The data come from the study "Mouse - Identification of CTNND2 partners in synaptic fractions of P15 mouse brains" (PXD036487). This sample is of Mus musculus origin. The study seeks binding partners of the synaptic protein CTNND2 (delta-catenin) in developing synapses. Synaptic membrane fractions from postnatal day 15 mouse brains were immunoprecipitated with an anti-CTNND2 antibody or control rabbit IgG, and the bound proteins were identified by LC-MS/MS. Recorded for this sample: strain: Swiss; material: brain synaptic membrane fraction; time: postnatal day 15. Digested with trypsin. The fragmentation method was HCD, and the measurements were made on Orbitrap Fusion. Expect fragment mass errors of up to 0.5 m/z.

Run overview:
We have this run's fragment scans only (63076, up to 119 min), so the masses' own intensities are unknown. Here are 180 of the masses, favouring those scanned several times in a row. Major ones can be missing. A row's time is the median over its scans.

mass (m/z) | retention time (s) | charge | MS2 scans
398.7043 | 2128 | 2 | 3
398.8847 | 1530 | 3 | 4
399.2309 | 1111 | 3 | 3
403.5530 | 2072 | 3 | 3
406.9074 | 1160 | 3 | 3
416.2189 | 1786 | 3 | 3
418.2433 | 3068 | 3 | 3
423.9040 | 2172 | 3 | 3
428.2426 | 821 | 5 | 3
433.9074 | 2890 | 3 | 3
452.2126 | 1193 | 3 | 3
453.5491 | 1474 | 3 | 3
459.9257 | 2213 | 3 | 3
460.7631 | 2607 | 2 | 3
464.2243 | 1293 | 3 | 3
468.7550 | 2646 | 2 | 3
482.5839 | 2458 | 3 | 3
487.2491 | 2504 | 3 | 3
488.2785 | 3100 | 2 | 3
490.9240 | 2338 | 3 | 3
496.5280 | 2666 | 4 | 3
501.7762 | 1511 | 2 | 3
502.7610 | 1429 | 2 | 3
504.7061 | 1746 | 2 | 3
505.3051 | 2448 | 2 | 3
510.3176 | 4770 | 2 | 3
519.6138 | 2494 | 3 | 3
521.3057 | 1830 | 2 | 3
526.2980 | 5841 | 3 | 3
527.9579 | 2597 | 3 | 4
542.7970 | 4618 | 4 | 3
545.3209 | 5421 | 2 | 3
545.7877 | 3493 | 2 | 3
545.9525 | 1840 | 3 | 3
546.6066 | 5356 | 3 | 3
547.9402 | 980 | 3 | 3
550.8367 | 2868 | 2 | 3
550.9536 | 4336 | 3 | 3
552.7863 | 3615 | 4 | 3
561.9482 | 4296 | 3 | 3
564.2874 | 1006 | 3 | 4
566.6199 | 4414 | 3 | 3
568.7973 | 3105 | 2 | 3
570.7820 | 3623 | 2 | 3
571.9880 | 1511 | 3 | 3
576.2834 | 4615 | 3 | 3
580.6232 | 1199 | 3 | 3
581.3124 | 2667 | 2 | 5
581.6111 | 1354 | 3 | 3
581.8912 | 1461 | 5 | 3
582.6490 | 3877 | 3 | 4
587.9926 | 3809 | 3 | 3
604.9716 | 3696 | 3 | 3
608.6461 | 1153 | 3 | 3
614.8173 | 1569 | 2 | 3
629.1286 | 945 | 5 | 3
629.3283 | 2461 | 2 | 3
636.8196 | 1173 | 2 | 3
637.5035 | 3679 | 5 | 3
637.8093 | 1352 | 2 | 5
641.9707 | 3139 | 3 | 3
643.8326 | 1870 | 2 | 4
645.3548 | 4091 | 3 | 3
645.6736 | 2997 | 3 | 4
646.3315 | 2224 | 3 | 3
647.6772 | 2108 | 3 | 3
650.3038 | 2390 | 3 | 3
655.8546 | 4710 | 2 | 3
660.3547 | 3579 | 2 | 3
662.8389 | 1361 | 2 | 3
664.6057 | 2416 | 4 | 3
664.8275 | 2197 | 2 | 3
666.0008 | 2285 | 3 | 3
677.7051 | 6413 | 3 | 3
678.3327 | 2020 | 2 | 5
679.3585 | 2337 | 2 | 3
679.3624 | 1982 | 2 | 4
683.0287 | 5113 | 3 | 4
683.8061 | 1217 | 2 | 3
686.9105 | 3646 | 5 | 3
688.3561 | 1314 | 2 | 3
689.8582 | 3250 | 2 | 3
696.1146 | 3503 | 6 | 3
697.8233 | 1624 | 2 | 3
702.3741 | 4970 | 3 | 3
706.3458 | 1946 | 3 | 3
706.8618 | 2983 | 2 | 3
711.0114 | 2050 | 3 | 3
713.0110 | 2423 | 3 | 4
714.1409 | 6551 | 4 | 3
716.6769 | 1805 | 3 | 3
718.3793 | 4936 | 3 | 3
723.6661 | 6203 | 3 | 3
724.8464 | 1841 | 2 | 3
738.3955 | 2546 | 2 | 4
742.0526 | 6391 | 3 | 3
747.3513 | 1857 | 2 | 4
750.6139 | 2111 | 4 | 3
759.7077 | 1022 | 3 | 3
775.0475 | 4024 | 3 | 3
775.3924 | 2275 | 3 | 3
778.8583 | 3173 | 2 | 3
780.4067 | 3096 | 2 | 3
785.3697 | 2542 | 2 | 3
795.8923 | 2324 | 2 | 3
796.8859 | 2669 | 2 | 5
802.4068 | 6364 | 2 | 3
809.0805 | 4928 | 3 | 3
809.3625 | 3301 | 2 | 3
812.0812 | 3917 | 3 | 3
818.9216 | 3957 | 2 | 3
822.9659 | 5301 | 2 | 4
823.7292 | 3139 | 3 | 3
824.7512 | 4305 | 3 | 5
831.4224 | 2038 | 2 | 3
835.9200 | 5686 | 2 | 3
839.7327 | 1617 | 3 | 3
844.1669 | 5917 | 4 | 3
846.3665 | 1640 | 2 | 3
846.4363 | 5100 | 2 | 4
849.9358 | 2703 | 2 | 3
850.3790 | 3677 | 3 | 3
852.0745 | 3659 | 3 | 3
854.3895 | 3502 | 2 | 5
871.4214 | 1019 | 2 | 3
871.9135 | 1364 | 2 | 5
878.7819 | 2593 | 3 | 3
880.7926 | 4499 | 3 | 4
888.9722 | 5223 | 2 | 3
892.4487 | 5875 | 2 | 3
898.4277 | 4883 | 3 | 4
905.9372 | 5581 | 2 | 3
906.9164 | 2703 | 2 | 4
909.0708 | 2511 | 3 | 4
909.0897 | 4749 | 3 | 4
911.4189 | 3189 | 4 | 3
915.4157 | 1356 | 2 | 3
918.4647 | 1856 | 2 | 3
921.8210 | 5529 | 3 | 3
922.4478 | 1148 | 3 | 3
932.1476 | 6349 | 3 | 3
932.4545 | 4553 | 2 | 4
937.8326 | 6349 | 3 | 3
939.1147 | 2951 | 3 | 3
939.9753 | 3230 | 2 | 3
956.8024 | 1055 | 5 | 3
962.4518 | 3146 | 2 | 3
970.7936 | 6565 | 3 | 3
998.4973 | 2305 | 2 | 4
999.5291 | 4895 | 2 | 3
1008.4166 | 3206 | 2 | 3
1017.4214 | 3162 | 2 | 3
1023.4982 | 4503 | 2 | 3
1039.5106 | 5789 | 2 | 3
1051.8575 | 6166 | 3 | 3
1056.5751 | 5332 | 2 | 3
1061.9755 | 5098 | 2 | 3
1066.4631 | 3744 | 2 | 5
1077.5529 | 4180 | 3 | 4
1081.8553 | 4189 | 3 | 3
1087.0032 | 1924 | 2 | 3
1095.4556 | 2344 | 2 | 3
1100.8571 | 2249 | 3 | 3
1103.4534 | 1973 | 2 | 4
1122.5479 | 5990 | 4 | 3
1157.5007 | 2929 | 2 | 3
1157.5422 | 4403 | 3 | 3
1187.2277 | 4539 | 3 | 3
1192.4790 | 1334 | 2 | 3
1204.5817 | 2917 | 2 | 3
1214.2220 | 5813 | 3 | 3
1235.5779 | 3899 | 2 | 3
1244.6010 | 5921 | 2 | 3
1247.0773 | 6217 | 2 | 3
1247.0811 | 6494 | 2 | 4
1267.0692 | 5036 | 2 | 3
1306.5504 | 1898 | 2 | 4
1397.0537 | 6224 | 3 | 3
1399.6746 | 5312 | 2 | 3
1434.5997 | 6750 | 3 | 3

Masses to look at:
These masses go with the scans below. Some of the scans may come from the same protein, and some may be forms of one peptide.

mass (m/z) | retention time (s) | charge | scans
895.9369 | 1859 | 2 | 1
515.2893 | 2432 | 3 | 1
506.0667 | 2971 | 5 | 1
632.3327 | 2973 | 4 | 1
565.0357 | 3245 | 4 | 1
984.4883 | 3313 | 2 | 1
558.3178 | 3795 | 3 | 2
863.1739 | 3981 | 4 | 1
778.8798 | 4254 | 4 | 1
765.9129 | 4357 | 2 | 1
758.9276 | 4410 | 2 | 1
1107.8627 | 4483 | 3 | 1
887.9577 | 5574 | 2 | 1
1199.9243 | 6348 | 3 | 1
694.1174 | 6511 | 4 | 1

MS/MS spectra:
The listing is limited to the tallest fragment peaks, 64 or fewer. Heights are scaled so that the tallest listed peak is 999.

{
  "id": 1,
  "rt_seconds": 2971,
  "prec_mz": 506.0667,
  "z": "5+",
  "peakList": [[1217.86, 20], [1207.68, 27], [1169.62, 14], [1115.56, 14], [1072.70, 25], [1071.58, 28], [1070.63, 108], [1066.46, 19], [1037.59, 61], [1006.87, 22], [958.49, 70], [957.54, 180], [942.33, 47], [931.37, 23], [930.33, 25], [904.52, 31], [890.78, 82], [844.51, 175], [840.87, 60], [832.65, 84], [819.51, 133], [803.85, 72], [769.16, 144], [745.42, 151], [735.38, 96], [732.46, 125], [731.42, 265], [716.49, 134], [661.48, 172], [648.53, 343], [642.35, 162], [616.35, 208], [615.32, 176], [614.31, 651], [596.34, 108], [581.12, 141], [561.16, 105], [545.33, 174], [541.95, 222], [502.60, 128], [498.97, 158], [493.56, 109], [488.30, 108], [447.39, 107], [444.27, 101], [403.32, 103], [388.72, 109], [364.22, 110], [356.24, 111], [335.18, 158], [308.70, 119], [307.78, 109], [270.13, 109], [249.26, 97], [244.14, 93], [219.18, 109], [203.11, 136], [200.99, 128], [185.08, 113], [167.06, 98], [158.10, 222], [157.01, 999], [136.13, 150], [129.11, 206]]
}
Interpretation: LRQTDMTGSSQNHLLLDALREK
Confidence in the match: 0.99
Runners-up: none in contention
Fragment ions: 614.31: b(5); 731.42: y(6); 541.95: y(14)³⁺; 616.35: y(5); 129.11: y(1)-H2O; 957.54: y(8); 615.32: b(5) iso1; 844.51: y(7); 545.33: y(4); 661.48: y(11)²⁺; 745.42: b(6); 769.16: y(13)²⁺; 716.49: y(12)-H2O²⁺; 502.60: p-H2O⁵⁺; 732.46: y(6) iso1; 308.70: y(5)²⁺; 307.78: b(5)²⁺; 270.13: b(2); 1070.63: y(9); 596.34: b(5)-H2O; 561.16: y(15)³⁺; 958.49: y(8) iso1; 840.87: y(15)²⁺; 1071.58: y(9) iso1; 1207.68: y(10)

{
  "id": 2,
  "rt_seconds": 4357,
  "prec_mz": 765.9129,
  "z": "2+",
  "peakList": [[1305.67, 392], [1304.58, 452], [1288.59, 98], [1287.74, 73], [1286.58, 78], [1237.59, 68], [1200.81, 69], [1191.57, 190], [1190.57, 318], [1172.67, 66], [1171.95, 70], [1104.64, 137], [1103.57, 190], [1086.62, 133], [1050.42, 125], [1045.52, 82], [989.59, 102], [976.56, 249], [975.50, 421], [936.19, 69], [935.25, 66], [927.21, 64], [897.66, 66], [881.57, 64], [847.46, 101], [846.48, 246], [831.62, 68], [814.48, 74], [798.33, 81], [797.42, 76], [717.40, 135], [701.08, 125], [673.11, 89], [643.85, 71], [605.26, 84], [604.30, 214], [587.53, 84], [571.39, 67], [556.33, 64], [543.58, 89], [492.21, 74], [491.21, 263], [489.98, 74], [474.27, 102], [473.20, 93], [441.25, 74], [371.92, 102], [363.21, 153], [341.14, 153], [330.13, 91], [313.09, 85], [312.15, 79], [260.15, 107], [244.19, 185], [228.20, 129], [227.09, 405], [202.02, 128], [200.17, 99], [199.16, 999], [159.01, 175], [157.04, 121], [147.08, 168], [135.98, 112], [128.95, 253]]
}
Interpretation: LINSQEELIQCLK
Confidence in the match: 0.99
Runners-up: none in contention
Fragment ions: 199.16: a(2); 1304.58: y(11); 975.50: y(8); 227.09: b(2); 1305.67: y(11) iso1; 1190.57: y(10); 491.21: y(4); 976.56: y(8) iso1; 846.48: y(7); 604.30: y(5); 1191.57: y(10) iso1; 1103.57: y(9); 147.08: y(1); 341.14: b(3); 363.21: y(3); 1104.64: y(9) iso1; 717.40: y(6); 260.15: y(2); 474.27: y(4)-NH3; 847.46: y(7) iso1; 473.20: y(4)-H2O; 313.09: a(3); 605.26: y(5) iso1; 1286.58: y(11)-H2O; 797.42: b(7)-NH3; 814.48: b(7); 492.21: y(4) iso1; 1287.74: y(11)-H2O iso1; 643.85: y(11)-H2O²⁺; 1172.67: y(10)-H2O; 556.33: b(5)

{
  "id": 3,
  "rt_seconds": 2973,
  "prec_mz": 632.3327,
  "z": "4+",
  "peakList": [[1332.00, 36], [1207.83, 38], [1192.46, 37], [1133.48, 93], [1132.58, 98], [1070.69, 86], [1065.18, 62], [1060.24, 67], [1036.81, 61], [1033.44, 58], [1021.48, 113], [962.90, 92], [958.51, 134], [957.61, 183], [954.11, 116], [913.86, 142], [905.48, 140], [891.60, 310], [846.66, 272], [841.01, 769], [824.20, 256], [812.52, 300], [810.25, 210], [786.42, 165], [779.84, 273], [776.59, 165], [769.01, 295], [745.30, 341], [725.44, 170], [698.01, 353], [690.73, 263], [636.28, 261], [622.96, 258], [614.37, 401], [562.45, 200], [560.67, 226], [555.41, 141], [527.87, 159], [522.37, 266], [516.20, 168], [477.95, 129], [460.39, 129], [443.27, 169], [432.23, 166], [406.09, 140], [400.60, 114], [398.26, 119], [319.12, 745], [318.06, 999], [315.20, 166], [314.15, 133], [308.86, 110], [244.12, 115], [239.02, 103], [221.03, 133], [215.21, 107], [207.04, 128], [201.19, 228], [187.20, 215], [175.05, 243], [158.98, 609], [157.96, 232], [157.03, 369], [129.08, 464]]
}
The same neutral mass as scan 1, in a different charge state and at about the same time. Recurring here: scan 1's b(5), b(6), y(5)²⁺, y(8), y(9), y(10), y(13)²⁺ and y(15)²⁺.
Interpretation: LRQTDMTGSSQNHLLLDALREK
Confidence in the match: 0.99
Runners-up: none in contention
Fragment ions: 841.01: y(15)²⁺; 129.08: y(1)-H2O; 614.37: b(5); 745.30: b(6); 891.60: y(16)²⁺; 812.52: y(14)²⁺; 769.01: y(13)²⁺; 957.61: y(8); 725.44: y(12)²⁺; 432.23: y(3); 776.59: b(14)-H2O²⁺; 958.51: y(8) iso1; 398.26: b(3); 308.86: y(5)²⁺; 1070.69: y(9); 1065.18: y(19)²⁺; 1207.83: y(10)

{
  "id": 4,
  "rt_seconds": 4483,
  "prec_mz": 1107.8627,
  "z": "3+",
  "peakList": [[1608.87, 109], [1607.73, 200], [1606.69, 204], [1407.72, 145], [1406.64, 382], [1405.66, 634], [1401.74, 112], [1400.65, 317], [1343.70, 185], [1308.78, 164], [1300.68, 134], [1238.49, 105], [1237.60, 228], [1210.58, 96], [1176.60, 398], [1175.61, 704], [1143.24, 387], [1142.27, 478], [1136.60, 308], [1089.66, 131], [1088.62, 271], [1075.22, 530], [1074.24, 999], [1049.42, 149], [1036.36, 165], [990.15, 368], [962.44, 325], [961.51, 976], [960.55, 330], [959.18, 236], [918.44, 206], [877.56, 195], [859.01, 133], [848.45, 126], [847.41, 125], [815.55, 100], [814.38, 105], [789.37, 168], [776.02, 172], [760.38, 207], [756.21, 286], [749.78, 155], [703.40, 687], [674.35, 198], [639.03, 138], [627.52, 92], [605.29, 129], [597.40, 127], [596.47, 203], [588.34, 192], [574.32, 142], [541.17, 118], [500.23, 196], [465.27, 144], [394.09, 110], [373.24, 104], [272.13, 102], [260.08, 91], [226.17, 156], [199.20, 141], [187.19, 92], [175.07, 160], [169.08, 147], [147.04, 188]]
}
Interpretation: ASARNPYSLGASPAGPAFGGSPATSMEDASEVIR
Confidence in the match: 0.99
Runners-up: none in contention
Fragment ions: 1074.24: y(22)²⁺; 961.51: y(19)²⁺; 1175.61: b(12); 703.40: y(13)²⁺; 1405.66: y(13); 1176.60: b(12) iso1; 1406.64: y(13) iso1; 990.15: y(20)²⁺; 960.55: b(9); 1400.65: b(15); 1136.60: y(10); 1088.62: b(11); 959.18: b(21)²⁺; 1237.60: y(11); 760.38: b(7); 918.44: y(8); 1606.69: y(16); 1607.73: y(16) iso1; 674.35: y(6); 500.23: b(5); 877.56: y(17)²⁺; 588.34: b(12)²⁺; 1343.70: b(14); 776.02: b(17)-H2O²⁺; 789.37: y(7); 175.07: y(1); 1049.42: y(9); 1089.66: b(11) iso1; 847.41: b(8); 1401.74: b(15) iso1; 1238.49: y(11) iso1

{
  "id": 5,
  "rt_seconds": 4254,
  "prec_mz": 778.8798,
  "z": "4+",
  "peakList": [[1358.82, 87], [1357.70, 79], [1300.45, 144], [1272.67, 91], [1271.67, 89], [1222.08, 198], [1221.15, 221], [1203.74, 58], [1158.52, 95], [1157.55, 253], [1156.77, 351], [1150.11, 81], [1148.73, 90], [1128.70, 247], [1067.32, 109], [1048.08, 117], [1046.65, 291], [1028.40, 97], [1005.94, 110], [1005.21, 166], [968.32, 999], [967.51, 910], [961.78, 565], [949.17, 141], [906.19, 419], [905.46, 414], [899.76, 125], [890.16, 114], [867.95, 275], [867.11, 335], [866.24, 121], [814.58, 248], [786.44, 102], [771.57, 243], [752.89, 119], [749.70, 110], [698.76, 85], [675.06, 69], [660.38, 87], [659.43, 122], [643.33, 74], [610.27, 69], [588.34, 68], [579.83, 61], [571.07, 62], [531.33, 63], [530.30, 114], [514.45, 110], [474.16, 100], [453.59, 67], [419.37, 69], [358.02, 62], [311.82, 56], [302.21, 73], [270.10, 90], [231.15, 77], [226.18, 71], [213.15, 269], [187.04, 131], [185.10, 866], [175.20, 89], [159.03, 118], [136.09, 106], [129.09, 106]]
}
Interpretation: VIGEDGTEGYSDLFRENAMLQKENGALR
Confidence in the match: 0.99
Runners-up: none in contention
Fragment ions: 968.32: b(18)-H2O²⁺; 967.51: y(26)³⁺; 185.10: a(2); 905.46: y(24)³⁺; 1156.77: y(20)²⁺; 867.11: y(23)³⁺; 1046.65: y(18)²⁺; 213.15: b(2); 814.58: y(21)³⁺; 771.57: y(20)³⁺; 1221.15: y(21)²⁺; 1005.21: y(27)³⁺; 1300.45: y(23)²⁺; 659.43: y(6); 530.30: y(5); 514.45: b(5); 136.09: immonium Y; 1028.40: y(9); 270.10: b(3); 175.20: y(1); 1271.67: y(22)²⁺; 1357.70: y(24)²⁺; 571.07: b(6)

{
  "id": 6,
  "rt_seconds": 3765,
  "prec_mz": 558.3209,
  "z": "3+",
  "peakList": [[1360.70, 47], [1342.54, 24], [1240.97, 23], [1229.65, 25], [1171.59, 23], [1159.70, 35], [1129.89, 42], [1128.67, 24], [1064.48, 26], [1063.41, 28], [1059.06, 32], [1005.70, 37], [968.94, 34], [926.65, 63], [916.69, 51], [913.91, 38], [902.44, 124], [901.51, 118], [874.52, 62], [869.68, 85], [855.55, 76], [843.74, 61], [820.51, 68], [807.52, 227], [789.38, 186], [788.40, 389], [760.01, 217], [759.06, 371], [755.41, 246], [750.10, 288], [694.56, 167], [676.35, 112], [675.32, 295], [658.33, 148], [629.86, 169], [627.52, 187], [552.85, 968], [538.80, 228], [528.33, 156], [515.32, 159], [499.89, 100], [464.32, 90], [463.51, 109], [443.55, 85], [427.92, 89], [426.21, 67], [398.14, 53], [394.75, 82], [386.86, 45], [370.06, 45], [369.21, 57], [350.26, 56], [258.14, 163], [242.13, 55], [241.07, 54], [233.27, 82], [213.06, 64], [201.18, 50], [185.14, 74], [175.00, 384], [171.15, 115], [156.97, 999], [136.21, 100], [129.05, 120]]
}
Interpretation: REELFLLQEALRR
Confidence in the match: 0.99
Runners-up: none in contention
Fragment ions: 156.97: y(1)-H2O; 788.40: b(6); 175.00: y(1); 759.06: y(12)²⁺; 675.32: b(5); 750.10: b(12)²⁺ or y(12)-H2O²⁺; 755.41: y(6)-NH3; 789.38: b(6) iso1; 629.86: y(10)²⁺; 694.56: y(11)²⁺; 258.14: a(2) or y(4)²⁺; 515.32: y(4); 528.33: b(4); 658.33: b(5)-NH3; 129.05: a(1); 901.51: b(7); 676.35: b(5) iso1; 463.51: y(11)³⁺; 499.89: y(8)²⁺; 443.55: y(7)²⁺; 394.75: b(6)²⁺; 426.21: y(3)-H2O; 398.14: b(3)-NH3; 386.86: y(6)²⁺; 1229.65: b(10); 1128.67: y(9)-NH3

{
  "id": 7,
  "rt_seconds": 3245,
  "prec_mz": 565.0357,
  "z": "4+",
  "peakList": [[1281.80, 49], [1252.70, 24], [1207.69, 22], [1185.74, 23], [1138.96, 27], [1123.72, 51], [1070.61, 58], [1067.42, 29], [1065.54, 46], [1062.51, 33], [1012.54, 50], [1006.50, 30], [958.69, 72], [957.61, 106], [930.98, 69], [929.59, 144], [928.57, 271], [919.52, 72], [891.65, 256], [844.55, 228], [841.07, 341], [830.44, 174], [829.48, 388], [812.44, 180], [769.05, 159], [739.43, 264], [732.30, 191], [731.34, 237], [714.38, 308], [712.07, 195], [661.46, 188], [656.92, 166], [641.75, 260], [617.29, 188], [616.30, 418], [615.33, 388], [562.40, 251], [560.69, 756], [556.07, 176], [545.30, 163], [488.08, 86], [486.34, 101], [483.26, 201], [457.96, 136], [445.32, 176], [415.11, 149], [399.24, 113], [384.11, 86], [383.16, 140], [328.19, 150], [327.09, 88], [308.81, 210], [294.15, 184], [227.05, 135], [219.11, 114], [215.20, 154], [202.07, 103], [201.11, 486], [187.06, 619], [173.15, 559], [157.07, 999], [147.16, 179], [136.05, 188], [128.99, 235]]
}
Against scan 1, the neutral mass is about 269.18 Da lighter. Shared peaks include that scan's y(5)²⁺, y(6), y(7), y(8), y(9), y(10), y(13)²⁺ and y(15)²⁺. Moved by the same mass, divided by the ion's charge: that scan's b(5)²⁺ to 173.15 (b(3)²⁺ here).
Interpretation: QTDMTGSSQNHLLLDALREK
Confidence in the match: 0.99
Runners-up: none in contention
Fragment ions: 560.69: p-H2O⁴⁺; 173.15: b(3)²⁺; 616.30: y(5); 841.07: y(15)²⁺; 714.38: y(6)-NH3; 641.75: b(12)-H2O²⁺; 891.65: y(16)²⁺; 731.34: y(6); 128.99: y(1)-H2O; 844.55: y(7); 308.81: y(5)²⁺; 661.46: y(11)²⁺ or b(18)³⁺; 617.29: y(5) iso1; 812.44: y(14)²⁺ or b(15)-H2O²⁺; 147.16: y(1); 545.30: y(4); 769.05: y(13)²⁺; 415.11: y(3)-NH3; 957.61: y(8); 327.09: b(3)-H2O; 958.69: y(8) iso1; 1070.61: y(9); 1207.69: y(10)

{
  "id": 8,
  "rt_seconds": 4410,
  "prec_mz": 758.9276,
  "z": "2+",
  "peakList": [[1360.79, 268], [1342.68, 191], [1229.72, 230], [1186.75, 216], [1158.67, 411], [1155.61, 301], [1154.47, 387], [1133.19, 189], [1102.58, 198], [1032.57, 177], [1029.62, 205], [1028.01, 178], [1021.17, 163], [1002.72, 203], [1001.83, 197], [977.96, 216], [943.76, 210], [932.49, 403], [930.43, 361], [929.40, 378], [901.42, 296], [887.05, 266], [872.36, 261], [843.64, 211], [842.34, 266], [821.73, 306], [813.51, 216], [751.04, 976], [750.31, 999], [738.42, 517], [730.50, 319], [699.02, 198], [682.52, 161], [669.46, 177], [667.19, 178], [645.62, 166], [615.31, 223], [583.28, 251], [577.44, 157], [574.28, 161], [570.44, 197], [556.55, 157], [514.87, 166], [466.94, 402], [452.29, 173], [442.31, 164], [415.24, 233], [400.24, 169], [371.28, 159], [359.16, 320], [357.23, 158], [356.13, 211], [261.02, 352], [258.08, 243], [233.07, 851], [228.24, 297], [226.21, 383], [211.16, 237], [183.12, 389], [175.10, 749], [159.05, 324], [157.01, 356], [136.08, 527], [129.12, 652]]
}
Relative to scan 6, the neutral mass is about 156.10 Da lighter. Recurring here: that scan's b(7), b(10) and y(1). Shifted by that mass: that scan's y(4) to 359.16 (y(3) here).
Interpretation: REELFLLQEALR
Confidence in the match: 0.99
Runners-up: none in contention
Fragment ions: 750.31: p-H2O²⁺; 175.10: y(1); 129.12: a(1); 1158.67: b(9); 157.01: y(1)-H2O; 359.16: y(3); 901.42: b(7); 1360.79: y(11); 842.34: y(7); 258.08: a(2); 415.24: b(3); 1229.72: b(10); 615.31: b(10)²⁺; 1029.62: b(8); 1102.58: y(9); 1342.68: b(11)

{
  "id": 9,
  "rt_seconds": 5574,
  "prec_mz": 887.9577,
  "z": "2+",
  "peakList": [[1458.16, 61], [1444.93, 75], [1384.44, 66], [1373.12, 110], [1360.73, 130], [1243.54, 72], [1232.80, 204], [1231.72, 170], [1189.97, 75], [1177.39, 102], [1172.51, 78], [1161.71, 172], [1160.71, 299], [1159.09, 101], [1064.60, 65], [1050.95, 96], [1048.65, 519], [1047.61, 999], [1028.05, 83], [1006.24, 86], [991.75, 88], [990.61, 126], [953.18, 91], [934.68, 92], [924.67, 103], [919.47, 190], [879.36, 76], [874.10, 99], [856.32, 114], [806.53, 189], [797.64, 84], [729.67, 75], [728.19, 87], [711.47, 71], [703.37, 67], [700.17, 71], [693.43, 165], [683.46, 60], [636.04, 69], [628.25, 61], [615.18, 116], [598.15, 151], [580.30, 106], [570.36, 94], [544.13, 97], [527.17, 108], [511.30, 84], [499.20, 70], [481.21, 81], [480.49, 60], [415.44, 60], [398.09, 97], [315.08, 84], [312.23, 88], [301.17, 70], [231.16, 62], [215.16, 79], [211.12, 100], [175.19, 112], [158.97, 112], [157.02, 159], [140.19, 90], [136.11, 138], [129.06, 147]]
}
Interpretation: AGDGNEAIGALIQNYIR
Confidence in the match: 0.99
Runners-up: none in contention
Fragment ions: 1047.61: y(9); 1048.65: y(9) iso1; 1160.71: y(10); 919.47: y(7); 806.53: y(6); 1161.71: y(10) iso1; 1231.72: y(11); 693.43: y(5); 157.02: y(1)-H2O; 598.15: b(7)-NH3; 129.06: b(2); 136.11: immonium Y; 1360.73: y(12); 990.61: y(8); 615.18: b(7); 856.32: b(10); 175.19: y(1); 527.17: b(6)-NH3; 544.13: b(6); 398.09: b(5)-NH3; 991.75: y(8) iso1; 728.19: b(8); 301.17: b(4); 1064.60: b(12)-H2O

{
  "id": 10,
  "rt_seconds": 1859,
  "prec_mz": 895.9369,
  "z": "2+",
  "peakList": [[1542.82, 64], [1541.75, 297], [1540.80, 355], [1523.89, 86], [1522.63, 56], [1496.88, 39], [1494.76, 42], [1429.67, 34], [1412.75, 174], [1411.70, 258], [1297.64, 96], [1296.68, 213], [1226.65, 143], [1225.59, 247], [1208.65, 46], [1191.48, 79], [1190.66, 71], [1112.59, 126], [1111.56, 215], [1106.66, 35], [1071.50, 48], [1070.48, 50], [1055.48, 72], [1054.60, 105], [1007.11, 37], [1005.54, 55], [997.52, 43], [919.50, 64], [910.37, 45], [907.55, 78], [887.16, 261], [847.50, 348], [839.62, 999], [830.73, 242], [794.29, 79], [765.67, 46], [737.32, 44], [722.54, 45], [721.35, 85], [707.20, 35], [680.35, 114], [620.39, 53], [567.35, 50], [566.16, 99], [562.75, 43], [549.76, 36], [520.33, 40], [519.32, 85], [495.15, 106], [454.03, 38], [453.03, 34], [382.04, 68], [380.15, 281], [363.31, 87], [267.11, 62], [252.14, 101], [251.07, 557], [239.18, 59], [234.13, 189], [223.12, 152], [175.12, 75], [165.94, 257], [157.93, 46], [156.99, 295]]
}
Interpretation: IHEDANGGIYTTGVTSR
Confidence in the match: 0.99
Runners-up: none in contention
Fragment ions: 839.62: y(16)²⁺; 251.07: b(2); 1540.80: y(15); 1541.75: y(15) iso1; 156.99: y(1)-H2O; 380.15: b(3); 887.16: p-H2O²⁺; 1411.70: y(14); 1225.59: y(12); 1111.56: y(11); 1296.68: y(13); 234.13: b(2)-NH3; 1412.75: y(14) iso1; 223.12: a(2); 1226.65: y(12) iso1; 1112.59: y(11) iso1; 680.35: b(6); 495.15: b(4); 1054.60: y(10); 566.16: b(5); 1297.64: y(13) iso1; 363.31: y(3); 519.32: y(5); 721.35: y(7); 794.29: b(8); 907.55: b(9); 175.12: y(1); 1055.48: y(10) iso1; 1522.63: y(15)-H2O; 620.39: y(6); 1070.48: b(10); 1208.65: y(12)-NH3; 722.54: y(7) iso1; 737.32: b(7); 997.52: y(9); 520.33: y(5) iso1

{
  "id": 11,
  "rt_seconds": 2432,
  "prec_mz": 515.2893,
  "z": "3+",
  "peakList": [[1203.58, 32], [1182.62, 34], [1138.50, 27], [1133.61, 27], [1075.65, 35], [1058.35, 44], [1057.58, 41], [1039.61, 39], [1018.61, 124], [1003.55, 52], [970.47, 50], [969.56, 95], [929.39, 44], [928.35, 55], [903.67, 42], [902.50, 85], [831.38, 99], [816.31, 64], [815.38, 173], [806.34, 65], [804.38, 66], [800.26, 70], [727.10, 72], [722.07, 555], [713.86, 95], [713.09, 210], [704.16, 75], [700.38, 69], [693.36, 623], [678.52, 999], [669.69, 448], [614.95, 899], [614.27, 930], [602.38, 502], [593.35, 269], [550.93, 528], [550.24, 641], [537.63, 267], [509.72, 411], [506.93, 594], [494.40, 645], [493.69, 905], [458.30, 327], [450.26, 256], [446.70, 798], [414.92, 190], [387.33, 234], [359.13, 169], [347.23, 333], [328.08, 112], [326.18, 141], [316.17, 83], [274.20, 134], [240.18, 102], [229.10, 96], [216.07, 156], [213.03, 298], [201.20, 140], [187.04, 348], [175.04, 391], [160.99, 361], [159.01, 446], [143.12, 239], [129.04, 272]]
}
Interpretation: TSQQISALRAEIAR
Confidence in the match: 0.99
Runners-up: none in contention
Fragment ions: 678.52: y(12)²⁺; 614.27: y(11)²⁺; 493.69: y(9)²⁺ or b(9)²⁺; 550.24: y(10)²⁺; 722.07: y(13)²⁺; 175.04: y(1); 160.99: a(2); 593.35: b(11)²⁺; 450.26: y(8)²⁺; 713.09: y(13)-H2O²⁺; 414.92: y(7)²⁺; 359.13: y(3); 229.10: y(2)-NH3; 969.56: y(9)-NH3; 970.47: y(9)-NH3 iso1; 1039.61: b(10)-NH3

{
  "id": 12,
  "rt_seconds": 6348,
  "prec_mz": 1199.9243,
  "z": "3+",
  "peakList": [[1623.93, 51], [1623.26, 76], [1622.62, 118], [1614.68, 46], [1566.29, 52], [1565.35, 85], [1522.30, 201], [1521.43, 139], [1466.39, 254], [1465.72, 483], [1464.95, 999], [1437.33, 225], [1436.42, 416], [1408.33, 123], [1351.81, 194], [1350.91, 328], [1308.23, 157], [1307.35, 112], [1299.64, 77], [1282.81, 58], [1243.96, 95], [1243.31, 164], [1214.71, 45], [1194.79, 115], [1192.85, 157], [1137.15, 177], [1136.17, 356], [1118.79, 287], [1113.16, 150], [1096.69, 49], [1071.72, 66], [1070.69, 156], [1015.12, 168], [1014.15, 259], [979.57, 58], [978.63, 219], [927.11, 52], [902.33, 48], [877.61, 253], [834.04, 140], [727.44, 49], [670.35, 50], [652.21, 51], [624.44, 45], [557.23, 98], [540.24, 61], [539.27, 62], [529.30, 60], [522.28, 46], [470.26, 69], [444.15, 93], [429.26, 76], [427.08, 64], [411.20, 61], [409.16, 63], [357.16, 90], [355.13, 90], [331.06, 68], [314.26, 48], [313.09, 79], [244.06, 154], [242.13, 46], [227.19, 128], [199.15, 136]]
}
Interpretation: LLQDSLGGNSQTIMIACVSPSDRDFMETLNTLK
Confidence in the match: 0.99
Runners-up: none in contention
Fragment ions: 1464.95: y(27)²⁺; 1436.42: y(26)²⁺; 1136.17: y(20)²⁺; 1350.91: y(24)²⁺; 1014.15: y(18)²⁺; 877.61: y(15)²⁺; 978.63: y(17)²⁺; 1243.31: y(22)²⁺; 1192.85: y(21)²⁺; 1070.69: y(19)²⁺; 834.04: y(14)²⁺; 1521.43: y(28)²⁺; 199.15: a(2); 227.19: b(2); 1622.62: y(30)²⁺; 1307.35: y(23)²⁺; 557.23: b(5); 355.13: b(3); 1299.64: a(13); 470.26: b(4); 539.27: b(5)-H2O; 529.30: a(5); 927.11: y(16)²⁺; 670.35: b(6); 1096.69: y(9); 727.44: b(7); 242.13: y(2)-H2O; 1214.71: b(12)

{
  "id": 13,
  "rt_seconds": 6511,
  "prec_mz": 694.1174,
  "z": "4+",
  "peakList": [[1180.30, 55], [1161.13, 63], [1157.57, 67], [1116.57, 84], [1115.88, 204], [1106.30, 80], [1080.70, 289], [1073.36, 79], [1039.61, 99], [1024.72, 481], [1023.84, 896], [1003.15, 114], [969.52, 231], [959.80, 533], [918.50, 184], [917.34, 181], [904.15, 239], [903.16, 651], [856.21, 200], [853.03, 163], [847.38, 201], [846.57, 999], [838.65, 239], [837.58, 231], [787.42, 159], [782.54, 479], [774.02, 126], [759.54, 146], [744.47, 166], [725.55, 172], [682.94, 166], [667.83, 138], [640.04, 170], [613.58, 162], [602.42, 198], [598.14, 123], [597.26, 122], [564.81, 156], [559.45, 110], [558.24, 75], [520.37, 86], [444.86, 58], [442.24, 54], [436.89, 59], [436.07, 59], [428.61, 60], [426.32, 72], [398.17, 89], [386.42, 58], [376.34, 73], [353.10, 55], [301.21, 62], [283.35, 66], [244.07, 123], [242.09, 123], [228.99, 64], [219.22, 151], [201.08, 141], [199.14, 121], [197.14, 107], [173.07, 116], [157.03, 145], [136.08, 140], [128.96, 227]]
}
Against scan 9, this peptide measures about 998.54 Da heavier. The peaks in common include that scan's b(2), b(4) and b(10).
Interpretation: AGDGNEAIGALIQNYIREIEELRTK
Confidence in the match: 0.99
Runners-up: none in contention
Fragment ions: 846.57: y(13)²⁺; 1023.84: y(17)²⁺; 903.16: y(14)²⁺; 959.80: y(15)²⁺; 782.54: y(12)²⁺; 969.52: b(11); 128.96: b(2); 1115.88: y(19)²⁺; 856.21: b(10); 602.42: y(14)³⁺; 725.55: y(11)²⁺; 640.04: y(15)³⁺; 744.47: b(15)²⁺; 682.94: y(17)³⁺; 787.42: y(20)³⁺; 564.81: y(13)³⁺; 136.08: immonium Y; 244.07: b(3); 598.14: b(7)-NH3; 301.21: b(4); 428.61: b(10)²⁺; 444.86: y(7)²⁺; 1180.30: y(20)²⁺

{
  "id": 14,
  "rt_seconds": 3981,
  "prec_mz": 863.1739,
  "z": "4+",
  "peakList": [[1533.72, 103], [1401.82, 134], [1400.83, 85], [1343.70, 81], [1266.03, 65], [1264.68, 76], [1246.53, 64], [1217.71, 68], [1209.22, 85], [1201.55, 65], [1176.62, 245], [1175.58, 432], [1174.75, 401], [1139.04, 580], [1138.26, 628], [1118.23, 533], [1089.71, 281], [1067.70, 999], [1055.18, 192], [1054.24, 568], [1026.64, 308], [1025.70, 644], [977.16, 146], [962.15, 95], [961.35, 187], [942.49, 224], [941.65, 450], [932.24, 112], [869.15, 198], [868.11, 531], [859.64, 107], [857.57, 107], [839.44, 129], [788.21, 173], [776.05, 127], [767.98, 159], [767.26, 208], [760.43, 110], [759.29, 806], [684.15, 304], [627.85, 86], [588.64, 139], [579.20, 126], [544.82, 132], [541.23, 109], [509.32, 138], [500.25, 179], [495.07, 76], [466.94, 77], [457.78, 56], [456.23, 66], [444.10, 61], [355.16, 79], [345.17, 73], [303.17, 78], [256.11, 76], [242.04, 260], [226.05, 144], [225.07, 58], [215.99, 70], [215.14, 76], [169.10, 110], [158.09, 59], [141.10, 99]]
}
Against scan 4, this peptide measures about 128.10 Da heavier. The peaks in common include scan 4's b(5), b(12), b(12)²⁺, b(14) and b(15). Shifted by that mass, divided by the ion's charge: that scan's y(1) to 303.17 (y(2) here), y(10) to 1264.68 (y(11) here), y(13) to 1533.72 (y(14) here), y(13)²⁺ to 767.26 (y(14)²⁺ here), y(17)²⁺ to 941.65 (y(18)²⁺ here).
Interpretation: ASARNPYSLGASPAGPAFGGSPATSMEDASEVIRK
Confidence in the match: 0.99
Runners-up: none in contention
Fragment ions: 759.29: y(23)³⁺; 1025.70: y(20)²⁺; 1138.26: y(23)²⁺; 1054.24: y(21)²⁺; 868.11: y(17)²⁺; 941.65: y(18)²⁺; 1175.58: b(12); 684.15: y(20)³⁺; 1089.71: y(22)²⁺; 1176.62: b(12) iso1; 767.26: y(14)²⁺; 500.25: b(5); 788.21: y(24)³⁺; 977.16: y(19)²⁺; 588.64: b(12)²⁺; 509.32: b(10)²⁺; 544.82: b(11)²⁺; 839.44: y(16)²⁺; 776.05: b(17)-H2O²⁺; 579.20: y(17)³⁺ or b(6)-H2O; 1533.72: y(14); 141.10: b(2)-H2O; 1400.83: b(15); 1343.70: b(14); 303.17: y(2); 1264.68: y(11); 1246.53: y(11)-H2O

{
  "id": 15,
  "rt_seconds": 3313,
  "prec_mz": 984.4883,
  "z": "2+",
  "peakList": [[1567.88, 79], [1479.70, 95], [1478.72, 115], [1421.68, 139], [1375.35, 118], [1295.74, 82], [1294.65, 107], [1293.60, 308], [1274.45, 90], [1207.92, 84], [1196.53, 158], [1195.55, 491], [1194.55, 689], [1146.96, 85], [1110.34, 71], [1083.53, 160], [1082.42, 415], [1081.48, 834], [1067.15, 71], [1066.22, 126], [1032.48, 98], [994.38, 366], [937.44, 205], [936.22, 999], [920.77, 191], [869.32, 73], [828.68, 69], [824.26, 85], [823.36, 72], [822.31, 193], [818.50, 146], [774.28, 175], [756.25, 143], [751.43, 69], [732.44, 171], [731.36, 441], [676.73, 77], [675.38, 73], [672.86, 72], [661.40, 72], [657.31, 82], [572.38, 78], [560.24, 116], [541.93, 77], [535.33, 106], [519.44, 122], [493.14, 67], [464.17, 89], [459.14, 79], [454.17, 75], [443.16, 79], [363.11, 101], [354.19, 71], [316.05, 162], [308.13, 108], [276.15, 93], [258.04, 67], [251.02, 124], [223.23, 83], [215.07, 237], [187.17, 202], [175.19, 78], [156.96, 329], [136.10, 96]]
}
Interpretation: TLTSSGQVISGDACIATSTR
Confidence in the match: 0.99
Runners-up: none in contention
Fragment ions: 1081.48: y(11); 1194.55: y(12); 1195.55: y(12) iso1; 1082.42: y(11) iso1; 994.38: y(10); 156.96: y(1)-H2O; 1293.60: y(13); 215.07: b(2); 187.17: a(2); 822.31: y(8); 774.28: b(8); 316.05: b(3); 756.25: b(8)-H2O; 1421.68: y(14); 1478.72: y(15); 1294.65: y(13) iso1; 535.33: y(5); 363.11: y(3); 1479.70: y(15) iso1; 276.15: y(2); 464.17: y(4); 657.31: b(7)-H2O; 175.19: y(1); 869.32: b(9)-H2O; 675.38: b(7); 823.36: y(8) iso1; 751.43: y(7); 258.04: y(2)-H2O

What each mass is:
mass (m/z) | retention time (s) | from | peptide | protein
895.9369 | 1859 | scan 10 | IHEDANGGIYTTGVTSR | Kif21b
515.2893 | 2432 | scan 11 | TSQQISALRAEIAR | Kif21b
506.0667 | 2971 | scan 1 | LRQTDMTGSSQNHLLLDALREK | Kif21b
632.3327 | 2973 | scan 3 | LRQTDMTGSSQNHLLLDALREK | Kif21b
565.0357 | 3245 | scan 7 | QTDMTGSSQNHLLLDALREK | Kif21b
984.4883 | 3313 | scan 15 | TLTSSGQVISGDACIATSTR | Kif21b
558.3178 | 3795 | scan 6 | REELFLLQEALRR | Kif21b
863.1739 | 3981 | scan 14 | ASARNPYSLGASPAGPAFGGSPATSMEDASEVIRK | Kif21b
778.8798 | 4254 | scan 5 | VIGEDGTEGYSDLFRENAMLQKENGALR | Kif21b
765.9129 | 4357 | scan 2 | LINSQEELIQCLK | Kif21b
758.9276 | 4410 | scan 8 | REELFLLQEALR | Kif21b
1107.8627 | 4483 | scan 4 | ASARNPYSLGASPAGPAFGGSPATSMEDASEVIR | Kif21b
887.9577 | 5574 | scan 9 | AGDGNEAIGALIQNYIR | Kif21b
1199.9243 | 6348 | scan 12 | LLQDSLGGNSQTIMIACVSPSDRDFMETLNTLK | Kif21b (or a close relative)
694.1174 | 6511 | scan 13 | AGDGNEAIGALIQNYIREIEELRTK | Kif21b

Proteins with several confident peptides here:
- Scans 1, 2, 3, 4, 5, 6, 7, 8, 9, 10, 11, 12, 13, 14 and 15: 14 peptides of Kinesin-like protein KIF21B (Kif21b, Q9QXL1). These scans cover residues 176-205, 331-363, 382-395, 409-436, 468-492, 510-544, 948-960, 1063-1084 and 1387-1406 of its 1668 residues. 1 of the peptides could also come from a close relative.